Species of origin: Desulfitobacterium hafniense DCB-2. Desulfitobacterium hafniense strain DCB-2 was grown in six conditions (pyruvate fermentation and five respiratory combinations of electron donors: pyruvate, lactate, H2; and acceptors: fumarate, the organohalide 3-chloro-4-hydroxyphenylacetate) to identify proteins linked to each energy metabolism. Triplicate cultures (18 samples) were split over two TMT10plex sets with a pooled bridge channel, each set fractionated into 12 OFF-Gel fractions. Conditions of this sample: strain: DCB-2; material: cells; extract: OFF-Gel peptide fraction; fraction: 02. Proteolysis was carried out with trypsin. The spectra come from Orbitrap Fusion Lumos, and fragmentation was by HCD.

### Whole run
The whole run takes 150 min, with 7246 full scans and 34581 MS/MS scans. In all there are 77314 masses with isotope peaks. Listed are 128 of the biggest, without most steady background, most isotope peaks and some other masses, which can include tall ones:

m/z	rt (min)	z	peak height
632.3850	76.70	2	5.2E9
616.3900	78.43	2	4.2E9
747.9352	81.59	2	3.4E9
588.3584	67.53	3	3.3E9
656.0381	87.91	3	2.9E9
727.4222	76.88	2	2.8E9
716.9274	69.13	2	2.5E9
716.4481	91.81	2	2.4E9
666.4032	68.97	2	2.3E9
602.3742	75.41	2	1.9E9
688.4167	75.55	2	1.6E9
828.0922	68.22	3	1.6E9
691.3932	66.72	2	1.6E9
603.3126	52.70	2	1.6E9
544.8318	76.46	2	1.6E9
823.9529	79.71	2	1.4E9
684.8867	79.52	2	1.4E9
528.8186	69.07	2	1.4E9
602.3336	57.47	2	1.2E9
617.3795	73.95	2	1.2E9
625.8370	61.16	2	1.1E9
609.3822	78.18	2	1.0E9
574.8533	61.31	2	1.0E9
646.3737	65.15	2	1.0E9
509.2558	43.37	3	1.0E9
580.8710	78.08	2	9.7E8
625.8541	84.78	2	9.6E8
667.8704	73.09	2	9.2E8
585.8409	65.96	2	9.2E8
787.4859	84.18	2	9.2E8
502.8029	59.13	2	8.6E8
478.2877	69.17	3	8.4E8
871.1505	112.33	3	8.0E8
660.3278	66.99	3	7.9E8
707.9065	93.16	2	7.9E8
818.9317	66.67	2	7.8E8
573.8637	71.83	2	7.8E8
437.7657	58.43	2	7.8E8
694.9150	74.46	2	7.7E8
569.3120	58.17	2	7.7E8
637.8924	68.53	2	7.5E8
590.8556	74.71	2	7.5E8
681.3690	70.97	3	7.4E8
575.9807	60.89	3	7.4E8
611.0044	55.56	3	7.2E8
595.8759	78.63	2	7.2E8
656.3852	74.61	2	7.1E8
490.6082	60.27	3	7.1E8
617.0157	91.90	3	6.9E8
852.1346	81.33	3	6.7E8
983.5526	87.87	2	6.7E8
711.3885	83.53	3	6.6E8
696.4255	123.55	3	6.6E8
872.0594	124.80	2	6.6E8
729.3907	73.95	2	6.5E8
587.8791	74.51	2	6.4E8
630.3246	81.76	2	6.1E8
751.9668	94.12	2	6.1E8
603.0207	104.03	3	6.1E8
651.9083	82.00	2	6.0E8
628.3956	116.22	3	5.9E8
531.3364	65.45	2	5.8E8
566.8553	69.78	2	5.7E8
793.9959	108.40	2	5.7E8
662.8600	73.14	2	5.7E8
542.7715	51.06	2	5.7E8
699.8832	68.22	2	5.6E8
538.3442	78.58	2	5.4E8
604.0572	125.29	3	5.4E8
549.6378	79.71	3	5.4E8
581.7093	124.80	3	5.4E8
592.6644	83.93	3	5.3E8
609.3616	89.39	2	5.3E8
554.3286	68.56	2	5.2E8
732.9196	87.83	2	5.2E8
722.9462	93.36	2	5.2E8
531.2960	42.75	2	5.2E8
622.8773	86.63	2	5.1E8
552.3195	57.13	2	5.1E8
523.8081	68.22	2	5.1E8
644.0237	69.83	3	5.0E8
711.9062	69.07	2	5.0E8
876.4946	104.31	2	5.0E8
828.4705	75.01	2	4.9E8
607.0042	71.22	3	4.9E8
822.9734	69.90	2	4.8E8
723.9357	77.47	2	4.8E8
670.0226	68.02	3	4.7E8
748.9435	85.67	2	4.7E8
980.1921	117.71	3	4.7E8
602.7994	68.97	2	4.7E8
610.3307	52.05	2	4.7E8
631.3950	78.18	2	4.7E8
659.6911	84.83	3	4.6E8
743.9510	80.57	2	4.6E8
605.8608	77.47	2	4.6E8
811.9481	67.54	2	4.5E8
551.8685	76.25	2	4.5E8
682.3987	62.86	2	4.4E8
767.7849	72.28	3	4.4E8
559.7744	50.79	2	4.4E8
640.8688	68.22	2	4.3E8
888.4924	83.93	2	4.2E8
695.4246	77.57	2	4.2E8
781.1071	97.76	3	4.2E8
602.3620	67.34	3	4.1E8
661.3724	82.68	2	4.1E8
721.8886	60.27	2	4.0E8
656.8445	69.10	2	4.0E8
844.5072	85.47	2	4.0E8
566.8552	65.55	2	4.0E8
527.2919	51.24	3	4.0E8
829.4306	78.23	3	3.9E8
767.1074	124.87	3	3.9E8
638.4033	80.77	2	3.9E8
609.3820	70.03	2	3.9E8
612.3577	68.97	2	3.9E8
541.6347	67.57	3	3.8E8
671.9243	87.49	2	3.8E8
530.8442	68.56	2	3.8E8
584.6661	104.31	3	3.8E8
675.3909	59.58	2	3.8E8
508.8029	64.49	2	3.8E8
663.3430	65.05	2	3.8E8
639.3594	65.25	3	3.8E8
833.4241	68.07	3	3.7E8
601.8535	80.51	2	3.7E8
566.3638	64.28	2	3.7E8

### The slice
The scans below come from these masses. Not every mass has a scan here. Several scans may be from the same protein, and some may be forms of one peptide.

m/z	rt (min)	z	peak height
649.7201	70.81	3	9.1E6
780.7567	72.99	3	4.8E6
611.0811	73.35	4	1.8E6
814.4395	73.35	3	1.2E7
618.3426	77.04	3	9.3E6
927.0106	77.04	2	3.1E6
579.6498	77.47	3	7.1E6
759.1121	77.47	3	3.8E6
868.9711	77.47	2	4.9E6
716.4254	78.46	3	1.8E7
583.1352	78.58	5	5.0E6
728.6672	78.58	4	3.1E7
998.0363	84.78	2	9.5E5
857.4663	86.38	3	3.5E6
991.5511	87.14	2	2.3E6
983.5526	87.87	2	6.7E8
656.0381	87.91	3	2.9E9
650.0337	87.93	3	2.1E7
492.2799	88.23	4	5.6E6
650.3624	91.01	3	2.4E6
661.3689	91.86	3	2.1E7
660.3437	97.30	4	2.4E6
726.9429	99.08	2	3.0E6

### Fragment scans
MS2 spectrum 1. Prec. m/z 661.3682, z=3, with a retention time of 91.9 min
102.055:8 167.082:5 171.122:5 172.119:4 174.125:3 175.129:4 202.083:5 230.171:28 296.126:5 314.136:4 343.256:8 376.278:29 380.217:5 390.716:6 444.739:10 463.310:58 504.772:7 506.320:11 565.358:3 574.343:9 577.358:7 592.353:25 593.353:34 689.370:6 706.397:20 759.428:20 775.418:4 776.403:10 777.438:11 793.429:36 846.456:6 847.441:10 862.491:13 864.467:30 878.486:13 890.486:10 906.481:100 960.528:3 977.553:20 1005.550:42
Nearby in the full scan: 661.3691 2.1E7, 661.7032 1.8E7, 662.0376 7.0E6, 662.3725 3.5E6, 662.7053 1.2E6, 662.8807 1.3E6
Candidates, best first:
1. [+229.1629]-LYAP[+15.9949]SEVIASNESK[+229.1629] | leaning
Source protein: Putative cell wall binding repeat 2-containing protein (Dhaf_4483, B8FWI6), if the peptide is right
Identified fragments:
102.055: Imm-E
202.083: int. SN
230.171: tag ion
343.256: b1
376.278: y1
463.310: y2
506.320: b2
574.343: y3-H2O
577.358: b3
592.353: y3
689.370: y4-NH3
706.397: y4
759.428: b5-H2O
775.418: y5-H2O
776.403: y5-NH3
777.438: b5
793.429: y5
846.456: y6-H2O
847.441: y6-NH3
864.467: y6
878.486: a6
906.481: b6
960.528: y7-NH3
977.553: y7
1005.550: b7

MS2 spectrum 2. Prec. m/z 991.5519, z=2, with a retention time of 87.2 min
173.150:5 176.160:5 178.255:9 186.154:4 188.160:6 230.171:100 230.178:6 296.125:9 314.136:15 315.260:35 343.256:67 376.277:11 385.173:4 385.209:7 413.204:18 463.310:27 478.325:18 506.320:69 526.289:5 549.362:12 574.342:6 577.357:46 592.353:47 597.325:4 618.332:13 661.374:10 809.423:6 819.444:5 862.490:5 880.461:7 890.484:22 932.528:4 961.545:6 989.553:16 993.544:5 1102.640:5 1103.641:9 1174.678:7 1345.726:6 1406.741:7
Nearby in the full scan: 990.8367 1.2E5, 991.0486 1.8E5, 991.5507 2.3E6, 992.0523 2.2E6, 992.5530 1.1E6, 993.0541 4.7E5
Candidates, best first: unassigned

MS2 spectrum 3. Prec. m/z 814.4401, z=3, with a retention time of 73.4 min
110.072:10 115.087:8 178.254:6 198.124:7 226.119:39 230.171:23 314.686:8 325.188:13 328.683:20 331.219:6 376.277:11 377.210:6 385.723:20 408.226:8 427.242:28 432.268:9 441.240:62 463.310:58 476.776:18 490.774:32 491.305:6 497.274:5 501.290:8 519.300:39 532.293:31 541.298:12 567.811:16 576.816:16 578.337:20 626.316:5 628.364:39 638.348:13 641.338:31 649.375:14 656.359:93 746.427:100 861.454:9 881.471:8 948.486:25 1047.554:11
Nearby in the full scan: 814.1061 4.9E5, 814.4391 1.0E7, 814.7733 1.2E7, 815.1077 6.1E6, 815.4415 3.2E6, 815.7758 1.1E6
Candidates, best first:
1. [+229.1629]-TTSHPQVTAELVSDPADSK[+229.1629] | confident
Source protein: Putative cell wall binding repeat 2-containing protein (Dhaf_4483, B8FWI6)
Identified fragments:
110.072: Imm-H
198.124: int. PQ-CO
226.119: int. PQ
230.171: tag ion
325.188: y4++
328.683: b4++
331.219: b1
376.277: y1
377.210: b5++
432.268: b2
441.240: b6++
463.310: y2
490.774: b7++
491.305: a3
497.274: int. PQVTA
501.290: b3-H2O
519.300: b3
532.293: b8-H2O++
541.298: b8++
567.811: b9-H2O++
576.816: b9++
578.337: y3
626.316: int. PQVTAE
628.364: a4
638.348: b4-H2O
641.338: b10++
649.375: y4
656.359: b4
746.427: y5
861.454: y6
881.471: b6
948.486: y7
1047.554: y8

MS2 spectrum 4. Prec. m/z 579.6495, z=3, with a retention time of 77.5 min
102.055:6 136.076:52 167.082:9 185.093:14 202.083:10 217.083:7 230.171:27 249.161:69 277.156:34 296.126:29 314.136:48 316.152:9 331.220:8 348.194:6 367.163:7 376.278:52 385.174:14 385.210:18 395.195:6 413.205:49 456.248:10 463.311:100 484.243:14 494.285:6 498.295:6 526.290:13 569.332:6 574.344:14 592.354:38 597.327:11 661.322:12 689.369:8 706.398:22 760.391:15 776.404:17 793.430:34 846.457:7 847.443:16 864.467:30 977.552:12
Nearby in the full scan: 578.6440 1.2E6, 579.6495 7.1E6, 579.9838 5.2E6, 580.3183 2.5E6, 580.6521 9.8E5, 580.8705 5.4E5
Candidates, best first:
1. LYAPSEVIASNESK[+229.1629] | confident
Source protein: Putative cell wall binding repeat 2-containing protein (Dhaf_4483, B8FWI6)
Identified fragments:
102.055: Imm-E
136.076: Imm-Y
167.082: int. PS-H2O
185.093: int. PS
202.083: int. SN
217.083: int. SE
230.171: tag ion
249.161: a2
277.156: b2
296.126: int. PSE-H2O
314.136: int. PSE
316.152: int. SEV
348.194: b3
376.278: y1
385.174: int. APSE
413.205: int. PSEV
463.311: y2
526.290: int. PSEVI
574.344: y3-H2O
592.354: y3
597.327: int. PSEVIA
661.322: b6
689.369: y4-NH3
706.398: y4
760.391: b7
776.404: y5-NH3
793.430: y5
846.457: y6-H2O
847.443: y6-NH3
864.467: y6
977.552: y7

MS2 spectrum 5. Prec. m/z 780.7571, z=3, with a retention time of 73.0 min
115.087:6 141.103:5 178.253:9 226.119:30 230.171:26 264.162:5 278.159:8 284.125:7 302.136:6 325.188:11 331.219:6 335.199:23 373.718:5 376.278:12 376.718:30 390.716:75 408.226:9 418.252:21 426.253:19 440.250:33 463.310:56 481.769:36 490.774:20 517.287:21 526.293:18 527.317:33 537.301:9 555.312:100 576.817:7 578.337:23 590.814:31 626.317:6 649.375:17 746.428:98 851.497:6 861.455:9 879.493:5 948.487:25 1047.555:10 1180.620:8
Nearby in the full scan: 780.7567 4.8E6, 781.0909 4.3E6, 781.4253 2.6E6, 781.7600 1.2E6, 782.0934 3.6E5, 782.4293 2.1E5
Compared with scan 3, the neutral mass is about 101.05 Da lighter. The peaks in common include that scan's y2, y3, y4, y4++, y5, y6, y7 and y8. Moved by the same mass, divided by the ion's charge: that scan's b3 to 418.252 (b2 here), b4 to 555.312 (b3 here), b4++ to 278.159 (b3++ here), b6++ to 390.716 (b5++ here), b7++ to 440.250 (b6++ here).
Candidates, best first:
1. [+229.1629]-TSHPQVTAELVSDPADSK[+229.1629] | confident
Source protein: Putative cell wall binding repeat 2-containing protein (Dhaf_4483, B8FWI6)
Identified fragments:
226.119: int. PQ
230.171: tag ion
278.159: b3++
284.125: int. DPA
302.136: int. TAE
325.188: y4++
331.219: b1
373.718: y5++
376.278: y1
390.716: b5++
418.252: b2
440.250: b6++
463.310: y2
481.769: b7-H2O++
490.774: b7++
517.287: b8-H2O++
526.293: b8++
527.317: a3
537.301: b3-H2O
555.312: b3
578.337: y3
590.814: b9++
626.317: int. PQVTAE
649.375: y4
746.428: y5
851.497: a6
861.455: y6
879.493: b6
948.487: y7
1047.555: y8
1180.620: b9

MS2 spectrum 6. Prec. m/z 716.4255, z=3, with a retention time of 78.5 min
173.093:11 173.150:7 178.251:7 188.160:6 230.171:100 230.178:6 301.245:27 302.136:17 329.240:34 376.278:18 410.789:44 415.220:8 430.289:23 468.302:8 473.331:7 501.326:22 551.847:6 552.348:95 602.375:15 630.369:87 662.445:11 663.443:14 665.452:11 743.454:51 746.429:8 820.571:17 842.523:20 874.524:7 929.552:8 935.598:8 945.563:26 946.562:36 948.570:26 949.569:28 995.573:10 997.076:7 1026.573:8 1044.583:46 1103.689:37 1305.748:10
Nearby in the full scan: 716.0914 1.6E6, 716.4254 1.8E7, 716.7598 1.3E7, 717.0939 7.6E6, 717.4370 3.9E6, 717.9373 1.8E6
Candidates, best first:
1. [+229.1629]-VTAELVSDPADSK[+229.1629]K[+229.1629] | confident
Source protein: Putative cell wall binding repeat 2-containing protein (Dhaf_4483, B8FWI6)
Identified fragments:
173.093: int. TA
230.171: tag ion
301.245: a1
302.136: int. TAE
329.240: b1
376.278: y1
410.789: y3++
415.220: int. TAEL
430.289: b2
468.302: y4++
473.331: a3
501.326: b3
552.348: y6++
602.375: a4
630.369: b4
743.454: b5
820.571: y3
842.523: b6
929.552: b7
935.598: y4
1026.573: b8-H2O
1044.583: b8
1103.689: y6
1305.748: y8

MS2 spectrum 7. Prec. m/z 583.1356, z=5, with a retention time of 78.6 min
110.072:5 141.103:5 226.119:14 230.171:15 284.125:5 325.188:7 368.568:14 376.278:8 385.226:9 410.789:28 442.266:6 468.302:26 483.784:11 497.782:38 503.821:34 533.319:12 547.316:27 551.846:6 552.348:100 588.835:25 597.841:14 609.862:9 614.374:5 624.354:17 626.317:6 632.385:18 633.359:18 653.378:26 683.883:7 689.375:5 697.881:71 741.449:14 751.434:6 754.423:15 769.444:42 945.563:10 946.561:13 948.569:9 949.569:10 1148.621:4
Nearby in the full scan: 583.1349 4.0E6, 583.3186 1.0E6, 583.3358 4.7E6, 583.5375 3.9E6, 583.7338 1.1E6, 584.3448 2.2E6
Compared with scan 6, this peptide measures about 764.39 Da heavier. Shared peaks include that scan's y1, y3++, y4++ and y6++.
Candidates, best first:
1. [+229.1629]-LTTSHPQVTAELVSDPADSK[+229.1629]K[+229.1629] | confident
Source protein: Putative cell wall binding repeat 2-containing protein (Dhaf_4483, B8FWI6)
Identified fragments:
110.072: Imm-H
226.119: int. PQ
230.171: tag ion
284.125: int. DPA
325.188: int. PQV
368.568: y6+++
376.278: y1
385.226: b5++
410.789: y3++
468.302: y4++
497.782: b7++
503.821: y5++
547.316: b8++
552.348: y6++
588.835: b9-H2O++
597.841: b9++
609.862: y7++
614.374: b4-H2O
624.354: b10-H2O++
626.317: int. PQVTAE
632.385: b4
633.359: b10++
653.378: y8++
697.881: b11++
741.449: a5
751.434: b5-H2O
754.423: b12++
769.444: b5

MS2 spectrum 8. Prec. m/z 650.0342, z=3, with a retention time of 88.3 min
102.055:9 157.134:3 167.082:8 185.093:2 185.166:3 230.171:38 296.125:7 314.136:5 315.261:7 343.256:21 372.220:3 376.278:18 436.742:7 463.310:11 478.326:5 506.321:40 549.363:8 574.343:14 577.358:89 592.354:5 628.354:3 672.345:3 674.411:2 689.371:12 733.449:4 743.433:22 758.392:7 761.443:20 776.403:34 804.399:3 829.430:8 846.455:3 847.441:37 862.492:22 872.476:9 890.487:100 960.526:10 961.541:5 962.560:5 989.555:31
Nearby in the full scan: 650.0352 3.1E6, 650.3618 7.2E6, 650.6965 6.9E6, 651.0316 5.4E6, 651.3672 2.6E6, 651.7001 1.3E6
Relative to scan 4, this peptide measures about 211.15 Da heavier. Shared peaks include that scan's y1, y2 and y3.
Candidates, best first:
1. [+229.1629]-LYAPSEVIAS[-18.0106]NESK[+229.1629] | fairly confident
Source protein: Putative cell wall binding repeat 2-containing protein (Dhaf_4483, B8FWI6)
Identified fragments:
102.055: Imm-E
167.082: int. PS-H2O
185.093: int. PS
230.171: tag ion
296.125: int. PSE-H2O
314.136: int. PSE
315.261: a1
343.256: b1
376.278: y1
463.310: y2
478.326: a2
506.321: b2
549.363: a3
574.343: y3-H2O
577.358: b3
592.354: y3
674.411: b4
689.371: y4-NH3
733.449: a5
743.433: b5-H2O
758.392: y5-NH3
761.443: b5
829.430: y6-NH3
846.455: y6
862.492: a6
872.476: b6-H2O
890.487: b6
989.555: b7

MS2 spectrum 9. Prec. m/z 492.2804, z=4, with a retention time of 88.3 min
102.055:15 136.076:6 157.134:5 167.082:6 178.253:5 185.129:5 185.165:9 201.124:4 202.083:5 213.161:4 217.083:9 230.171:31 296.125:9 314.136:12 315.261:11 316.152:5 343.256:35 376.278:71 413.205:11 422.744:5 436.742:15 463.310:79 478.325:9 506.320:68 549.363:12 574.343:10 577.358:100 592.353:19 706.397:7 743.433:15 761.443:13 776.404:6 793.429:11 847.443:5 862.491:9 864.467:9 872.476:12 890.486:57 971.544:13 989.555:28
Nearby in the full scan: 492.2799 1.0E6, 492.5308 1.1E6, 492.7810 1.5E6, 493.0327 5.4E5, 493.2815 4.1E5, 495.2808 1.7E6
Relative to scan 4, the neutral mass is about 229.17 Da heavier. The peaks in common include that scan's y1, y2, y3, y4, y5 and y6. Shifted by that mass: that scan's b2 to 506.320, b3 to 577.358, b6 to 890.486, b7 to 989.555.
Candidates, best first:
1. [+229.1629]-LYAPSEVIASNESK[+229.1629] | confident
Source protein: Putative cell wall binding repeat 2-containing protein (Dhaf_4483, B8FWI6)
Identified fragments:
102.055: Imm-E
136.076: Imm-Y
157.134: int. IA-CO
185.129: int. IA
185.165: int. VI-CO
202.083: int. SN
213.161: int. VI
217.083: int. SE
230.171: tag ion
296.125: int. PSE-H2O
314.136: int. PSE
315.261: a1
316.152: int. SEV
343.256: b1
376.278: y1
413.205: int. PSEV
463.310: y2
478.325: a2
506.320: b2
549.363: a3
574.343: y3-H2O
577.358: b3
592.353: y3
706.397: y4
743.433: b5-H2O
761.443: b5
776.404: y5-NH3
793.429: y5
847.443: y6-NH3
862.491: a6
864.467: y6
872.476: b6-H2O
890.486: b6
971.544: b7-H2O
989.555: b7

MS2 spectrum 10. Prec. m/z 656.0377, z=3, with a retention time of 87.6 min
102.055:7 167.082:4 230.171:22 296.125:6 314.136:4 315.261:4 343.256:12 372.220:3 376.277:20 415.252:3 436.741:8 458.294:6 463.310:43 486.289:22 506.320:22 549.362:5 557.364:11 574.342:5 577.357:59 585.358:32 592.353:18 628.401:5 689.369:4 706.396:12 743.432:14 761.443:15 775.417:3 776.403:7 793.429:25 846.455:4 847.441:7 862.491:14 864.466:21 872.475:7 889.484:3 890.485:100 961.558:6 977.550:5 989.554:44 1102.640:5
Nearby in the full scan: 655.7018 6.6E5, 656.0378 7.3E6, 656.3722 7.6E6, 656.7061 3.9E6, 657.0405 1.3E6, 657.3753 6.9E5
Same neutral mass as scan 9, in a different charge state. Recurring here: that scan's b6, b7, y1, y2, y3, y4, y5 and y6.
Candidates, best first:
1. [+229.1629]-LYAPSEVIASNESK[+229.1629] | confident
Source protein: Putative cell wall binding repeat 2-containing protein (Dhaf_4483, B8FWI6)
Identified fragments:
102.055: Imm-E
230.171: tag ion
296.125: int. PSE-H2O
314.136: int. PSE
315.261: a1
343.256: b1
376.277: y1
463.310: y2
506.320: b2
549.362: a3
574.342: y3-H2O
577.357: b3
592.353: y3
689.369: y4-NH3
706.396: y4
743.432: b5-H2O
761.443: b5
775.417: y5-H2O
776.403: y5-NH3
793.429: y5
846.455: y6-H2O
847.441: y6-NH3
862.491: a6
864.466: y6
872.475: b6-H2O
890.485: b6
961.558: a7
977.550: y7
989.554: b7
1102.640: b8

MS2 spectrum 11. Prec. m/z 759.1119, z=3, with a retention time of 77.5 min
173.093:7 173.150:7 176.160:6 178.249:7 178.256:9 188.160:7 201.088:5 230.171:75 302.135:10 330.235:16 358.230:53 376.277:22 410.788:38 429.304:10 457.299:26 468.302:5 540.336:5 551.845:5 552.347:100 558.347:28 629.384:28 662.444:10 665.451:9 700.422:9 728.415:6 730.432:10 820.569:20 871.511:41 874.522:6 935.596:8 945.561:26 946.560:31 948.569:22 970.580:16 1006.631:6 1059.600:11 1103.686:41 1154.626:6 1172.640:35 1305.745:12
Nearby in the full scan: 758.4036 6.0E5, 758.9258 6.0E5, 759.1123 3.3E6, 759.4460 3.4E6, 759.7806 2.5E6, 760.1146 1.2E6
Relative to scan 6, the neutral mass is about 128.06 Da heavier. Shared peaks include that scan's y1, y3, y3++, y4, y4++, y6, y6++ and y8. Moved by the same mass: that scan's b1 to 457.299 (b2 here), b2 to 558.347 (b3 here), b3 to 629.384 (b4 here), b5 to 871.511 (b6 here), b6 to 970.580 (b7 here).
Candidates, best first:
1. [+229.1629]-QVTAELVSDPADSK[+229.1629]K[+229.1629] | confident
Source protein: Putative cell wall binding repeat 2-containing protein (Dhaf_4483, B8FWI6)
Identified fragments:
173.093: int. TA
201.088: int. AE
230.171: tag ion
302.135: int. TAE
330.235: a1
358.230: b1
376.277: y1
410.788: y3++
429.304: a2
457.299: b2
468.302: y4++
540.336: b3-H2O
552.347: y6++
558.347: b3
629.384: b4
728.415: int. PADSK[+229.1629]
820.569: y3
871.511: b6
935.596: y4
970.580: b7
1006.631: y5
1103.686: y6
1154.626: b9-H2O
1172.640: b9
1305.745: y8

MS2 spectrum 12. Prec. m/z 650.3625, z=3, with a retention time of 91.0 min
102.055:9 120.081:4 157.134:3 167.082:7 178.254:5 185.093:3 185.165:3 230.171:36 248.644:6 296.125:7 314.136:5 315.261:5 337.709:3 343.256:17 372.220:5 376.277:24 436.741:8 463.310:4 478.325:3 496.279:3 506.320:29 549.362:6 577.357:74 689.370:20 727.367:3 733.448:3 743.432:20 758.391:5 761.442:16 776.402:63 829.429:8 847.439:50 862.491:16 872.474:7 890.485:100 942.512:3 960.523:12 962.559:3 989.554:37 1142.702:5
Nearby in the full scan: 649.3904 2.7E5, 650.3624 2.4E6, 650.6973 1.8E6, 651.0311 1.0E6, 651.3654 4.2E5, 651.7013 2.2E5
Against scan 10, the neutral mass is about 17.03 Da lighter. Shared peaks include scan 10's b1, b2, b3, b5, b6, b7, y1 and y2. Moved by the same mass: scan 10's y4 to 689.370, y5 to 776.402, y6 to 847.439, y7 to 960.523.
Candidates, best first:
1. [+229.1629]-LYAPSEVIASN[-17.0265]ESK[+229.1629] | leaning
Source protein: Putative cell wall binding repeat 2-containing protein (Dhaf_4483, B8FWI6), if the peptide is right
Identified fragments:
102.055: Imm-E
167.082: int. PS-H2O
185.093: int. PS
230.171: tag ion
296.125: int. PSE-H2O
314.136: int. PSE
315.261: a1
343.256: b1
376.277: y1
463.310: y2
478.325: a2
506.320: b2
549.362: a3
577.357: b3
689.370: y4
733.448: a5
743.432: b5-H2O
758.391: y5-H2O
761.442: b5
776.402: y5
829.429: y6-H2O
847.439: y6
862.491: a6
872.474: b6-H2O
890.485: b6
942.512: y7-H2O
960.523: y7
989.554: b7

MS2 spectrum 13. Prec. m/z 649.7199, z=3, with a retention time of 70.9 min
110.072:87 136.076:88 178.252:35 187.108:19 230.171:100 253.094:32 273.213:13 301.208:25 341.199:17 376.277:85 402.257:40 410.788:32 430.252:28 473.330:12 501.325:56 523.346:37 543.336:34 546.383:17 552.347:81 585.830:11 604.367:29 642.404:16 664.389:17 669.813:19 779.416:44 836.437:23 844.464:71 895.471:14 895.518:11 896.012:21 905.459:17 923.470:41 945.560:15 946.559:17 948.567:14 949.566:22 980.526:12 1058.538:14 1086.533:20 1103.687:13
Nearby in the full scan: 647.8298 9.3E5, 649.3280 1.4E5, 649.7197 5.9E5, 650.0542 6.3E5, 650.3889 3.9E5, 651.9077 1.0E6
Relative to scan 6, the neutral mass is about 200.12 Da lighter. Recurring here: that scan's y1, y3++, y6 and y6++. Shifted by that mass: that scan's b3 to 301.208 (b1 here), b4 to 430.252 (b2 here), b5 to 543.336 (b3 here), b6 to 642.404 (b4 here), b8 to 844.464 (b6 here).
Candidates, best first:
1. [+229.1629]-AELVSDPADSK[+229.1629]K[+229.1629] | confident
Source protein: Putative cell wall binding repeat 2-containing protein (Dhaf_4483, B8FWI6)
Identified fragments:
230.171: tag ion
273.213: a1
301.208: b1
376.277: y1
402.257: a2
410.788: y3++
430.252: b2
543.336: b3
552.347: y6++
642.404: b4
844.464: b6
1103.687: y6

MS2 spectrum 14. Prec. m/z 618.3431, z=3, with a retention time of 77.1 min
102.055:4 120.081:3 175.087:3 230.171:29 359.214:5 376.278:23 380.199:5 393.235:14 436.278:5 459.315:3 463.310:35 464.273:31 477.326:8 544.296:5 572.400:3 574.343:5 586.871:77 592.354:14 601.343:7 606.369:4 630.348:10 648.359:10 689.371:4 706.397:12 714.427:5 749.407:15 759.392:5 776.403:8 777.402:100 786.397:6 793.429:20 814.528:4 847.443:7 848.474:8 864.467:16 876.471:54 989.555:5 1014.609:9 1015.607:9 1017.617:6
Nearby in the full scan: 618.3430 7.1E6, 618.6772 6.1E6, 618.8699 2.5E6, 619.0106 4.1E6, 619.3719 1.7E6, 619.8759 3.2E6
Relative to scan 10, the neutral mass is about 113.08 Da lighter. The peaks in common include that scan's y1, y2, y3, y4, y5 and y6. Shifted by that mass: scan 10's b2 to 393.235 (b1 here), b3 to 464.273 (b2 here), b5 to 648.359 (b4 here), b6 to 777.402 (b5 here), b7 to 876.471 (b6 here).
Candidates, best first:
1. [+229.1629]-YAPSEVIASNESK[+229.1629] | confident
Source protein: Putative cell wall binding repeat 2-containing protein (Dhaf_4483, B8FWI6)
Identified fragments:
102.055: Imm-E
230.171: tag ion
376.278: y1
393.235: b1
436.278: a2
463.310: y2
464.273: b2
574.343: y3-H2O
592.354: y3
630.348: b4-H2O
648.359: b4
689.371: y4-NH3
706.397: y4
749.407: a5
759.392: b5-H2O
776.403: y5-NH3
777.402: b5
793.429: y5
847.443: y6-NH3
848.474: a6
864.467: y6
876.471: b6
989.555: b7

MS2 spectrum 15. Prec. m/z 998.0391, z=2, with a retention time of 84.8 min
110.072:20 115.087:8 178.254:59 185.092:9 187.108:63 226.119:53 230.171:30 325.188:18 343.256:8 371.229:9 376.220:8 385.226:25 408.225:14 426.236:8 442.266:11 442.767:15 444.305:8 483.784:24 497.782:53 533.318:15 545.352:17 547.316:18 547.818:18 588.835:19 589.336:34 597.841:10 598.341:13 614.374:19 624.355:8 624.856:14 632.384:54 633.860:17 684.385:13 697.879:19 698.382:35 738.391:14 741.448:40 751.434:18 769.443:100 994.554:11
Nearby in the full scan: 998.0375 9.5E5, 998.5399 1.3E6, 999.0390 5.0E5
Against scan 7, the neutral mass is about 916.58 Da lighter. Shared peaks include that scan's b4, b5, b8++, b9++ and b11++.
Candidates, best first:
1. [+229.1629]-LTTSHPQVTAELVSDPA | confident
Source protein: Putative cell wall binding repeat 2-containing protein (Dhaf_4483, B8FWI6)
Identified fragments:
110.072: Imm-H
187.108: y2
226.119: int. PQ
230.171: tag ion
325.188: int. PQV
343.256: b1
426.236: int. PQVT
444.305: b2
545.352: b3
547.316: b8++
547.818: b8++ isotope
588.835: b9-H2O++
597.841: b9++
598.341: b9++ isotope
614.374: b4-H2O
624.355: b10-H2O++
632.384: b4
697.879: b11++
741.448: a5
751.434: b5-H2O
769.443: b5
994.554: b7

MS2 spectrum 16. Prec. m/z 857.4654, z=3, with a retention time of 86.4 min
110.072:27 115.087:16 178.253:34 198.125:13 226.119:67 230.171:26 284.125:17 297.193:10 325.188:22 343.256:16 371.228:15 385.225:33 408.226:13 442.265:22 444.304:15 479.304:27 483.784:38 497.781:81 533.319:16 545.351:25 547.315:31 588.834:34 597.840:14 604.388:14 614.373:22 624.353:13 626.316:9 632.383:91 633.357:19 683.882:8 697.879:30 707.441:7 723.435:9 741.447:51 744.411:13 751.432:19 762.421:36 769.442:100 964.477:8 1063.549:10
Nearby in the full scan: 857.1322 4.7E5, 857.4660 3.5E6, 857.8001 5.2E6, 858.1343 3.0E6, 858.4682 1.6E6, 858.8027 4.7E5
Candidates, best first:
1. [+229.1629]-LTTSHPQVTAELVSDP[+15.9949]ADSK[+229.1629] | doubtful
Source protein: Putative cell wall binding repeat 2-containing protein (Dhaf_4483, B8FWI6), if the peptide is right
Identified fragments:
110.072: Imm-H
198.125: int. PQ-CO
226.119: int. PQ
230.171: tag ion
325.188: y4++
343.256: b1
385.225: b5++
444.304: b2
497.781: b7++
545.351: b3
547.315: b8++
588.834: b9-H2O++
597.840: b9++
604.388: a4
614.373: b4-H2O
624.353: b10-H2O++
626.316: int. PQVTAE
632.383: b4
633.357: b10++
697.879: b11++
741.447: a5
744.411: y5-H2O
751.432: b5-H2O
762.421: y5
769.442: b5
964.477: y7
1063.549: y8

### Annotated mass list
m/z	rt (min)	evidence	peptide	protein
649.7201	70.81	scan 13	[+229.1629]-AELVSDPADSK[+229.1629]K[+229.1629]	Putative cell wall binding repeat 2-containing protein (B8FWI6)
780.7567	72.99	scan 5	[+229.1629]-TSHPQVTAELVSDPADSK[+229.1629]	Putative cell wall binding repeat 2-containing protein (B8FWI6)
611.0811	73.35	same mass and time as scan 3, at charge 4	[+229.1629]-TTSHPQVTAELVSDPADSK[+229.1629]	Putative cell wall binding repeat 2-containing protein (B8FWI6)
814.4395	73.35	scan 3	[+229.1629]-TTSHPQVTAELVSDPADSK[+229.1629]	Putative cell wall binding repeat 2-containing protein (B8FWI6)
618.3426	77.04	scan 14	[+229.1629]-YAPSEVIASNESK[+229.1629]	Putative cell wall binding repeat 2-containing protein (B8FWI6)
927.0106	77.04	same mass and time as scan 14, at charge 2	[+229.1629]-YAPSEVIASNESK[+229.1629]	Putative cell wall binding repeat 2-containing protein (B8FWI6)
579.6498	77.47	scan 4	LYAPSEVIASNESK[+229.1629]	Putative cell wall binding repeat 2-containing protein (B8FWI6)
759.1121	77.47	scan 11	[+229.1629]-QVTAELVSDPADSK[+229.1629]K[+229.1629]	Putative cell wall binding repeat 2-containing protein (B8FWI6)
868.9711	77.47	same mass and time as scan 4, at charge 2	LYAPSEVIASNESK[+229.1629]	Putative cell wall binding repeat 2-containing protein (B8FWI6)
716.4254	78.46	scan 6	[+229.1629]-VTAELVSDPADSK[+229.1629]K[+229.1629]	Putative cell wall binding repeat 2-containing protein (B8FWI6)
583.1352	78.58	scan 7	[+229.1629]-LTTSHPQVTAELVSDPADSK[+229.1629]K[+229.1629]	Putative cell wall binding repeat 2-containing protein (B8FWI6)
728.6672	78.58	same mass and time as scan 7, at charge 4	[+229.1629]-LTTSHPQVTAELVSDPADSK[+229.1629]K[+229.1629]	Putative cell wall binding repeat 2-containing protein (B8FWI6)
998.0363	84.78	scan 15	[+229.1629]-LTTSHPQVTAELVSDPA	Putative cell wall binding repeat 2-containing protein (B8FWI6)
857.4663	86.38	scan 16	[+229.1629]-LTTSHPQVTAELVSDP[+15.9949]ADSK[+229.1629] (only a guess)	Putative cell wall binding repeat 2-containing protein (B8FWI6), if the peptide is right
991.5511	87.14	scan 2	unassigned	-
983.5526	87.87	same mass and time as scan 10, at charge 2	[+229.1629]-LYAPSEVIASNESK[+229.1629]	Putative cell wall binding repeat 2-containing protein (B8FWI6)
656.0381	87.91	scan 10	[+229.1629]-LYAPSEVIASNESK[+229.1629]	Putative cell wall binding repeat 2-containing protein (B8FWI6)
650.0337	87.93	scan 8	[+229.1629]-LYAPSEVIAS[-18.0106]NESK[+229.1629]	Putative cell wall binding repeat 2-containing protein (B8FWI6)
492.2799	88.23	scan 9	[+229.1629]-LYAPSEVIASNESK[+229.1629]	Putative cell wall binding repeat 2-containing protein (B8FWI6)
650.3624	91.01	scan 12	[+229.1629]-LYAPSEVIASN[-17.0265]ESK[+229.1629] (uncertain)	Putative cell wall binding repeat 2-containing protein (B8FWI6), if the peptide is right
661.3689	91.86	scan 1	[+229.1629]-LYAP[+15.9949]SEVIASNESK[+229.1629] (uncertain)	Putative cell wall binding repeat 2-containing protein (B8FWI6), if the peptide is right
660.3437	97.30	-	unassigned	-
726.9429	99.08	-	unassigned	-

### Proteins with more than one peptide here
- Scans 3, 4, 5, 6, 7, 8, 9, 10, 11, 13, 14 and 15: 9 peptides of Putative cell wall binding repeat 2-containing protein (Dhaf_4483, B8FWI6). These scans cover residues 564-584 and 631-644 of its 1135 residues. Scans 1, 12 and 16 may belong here too.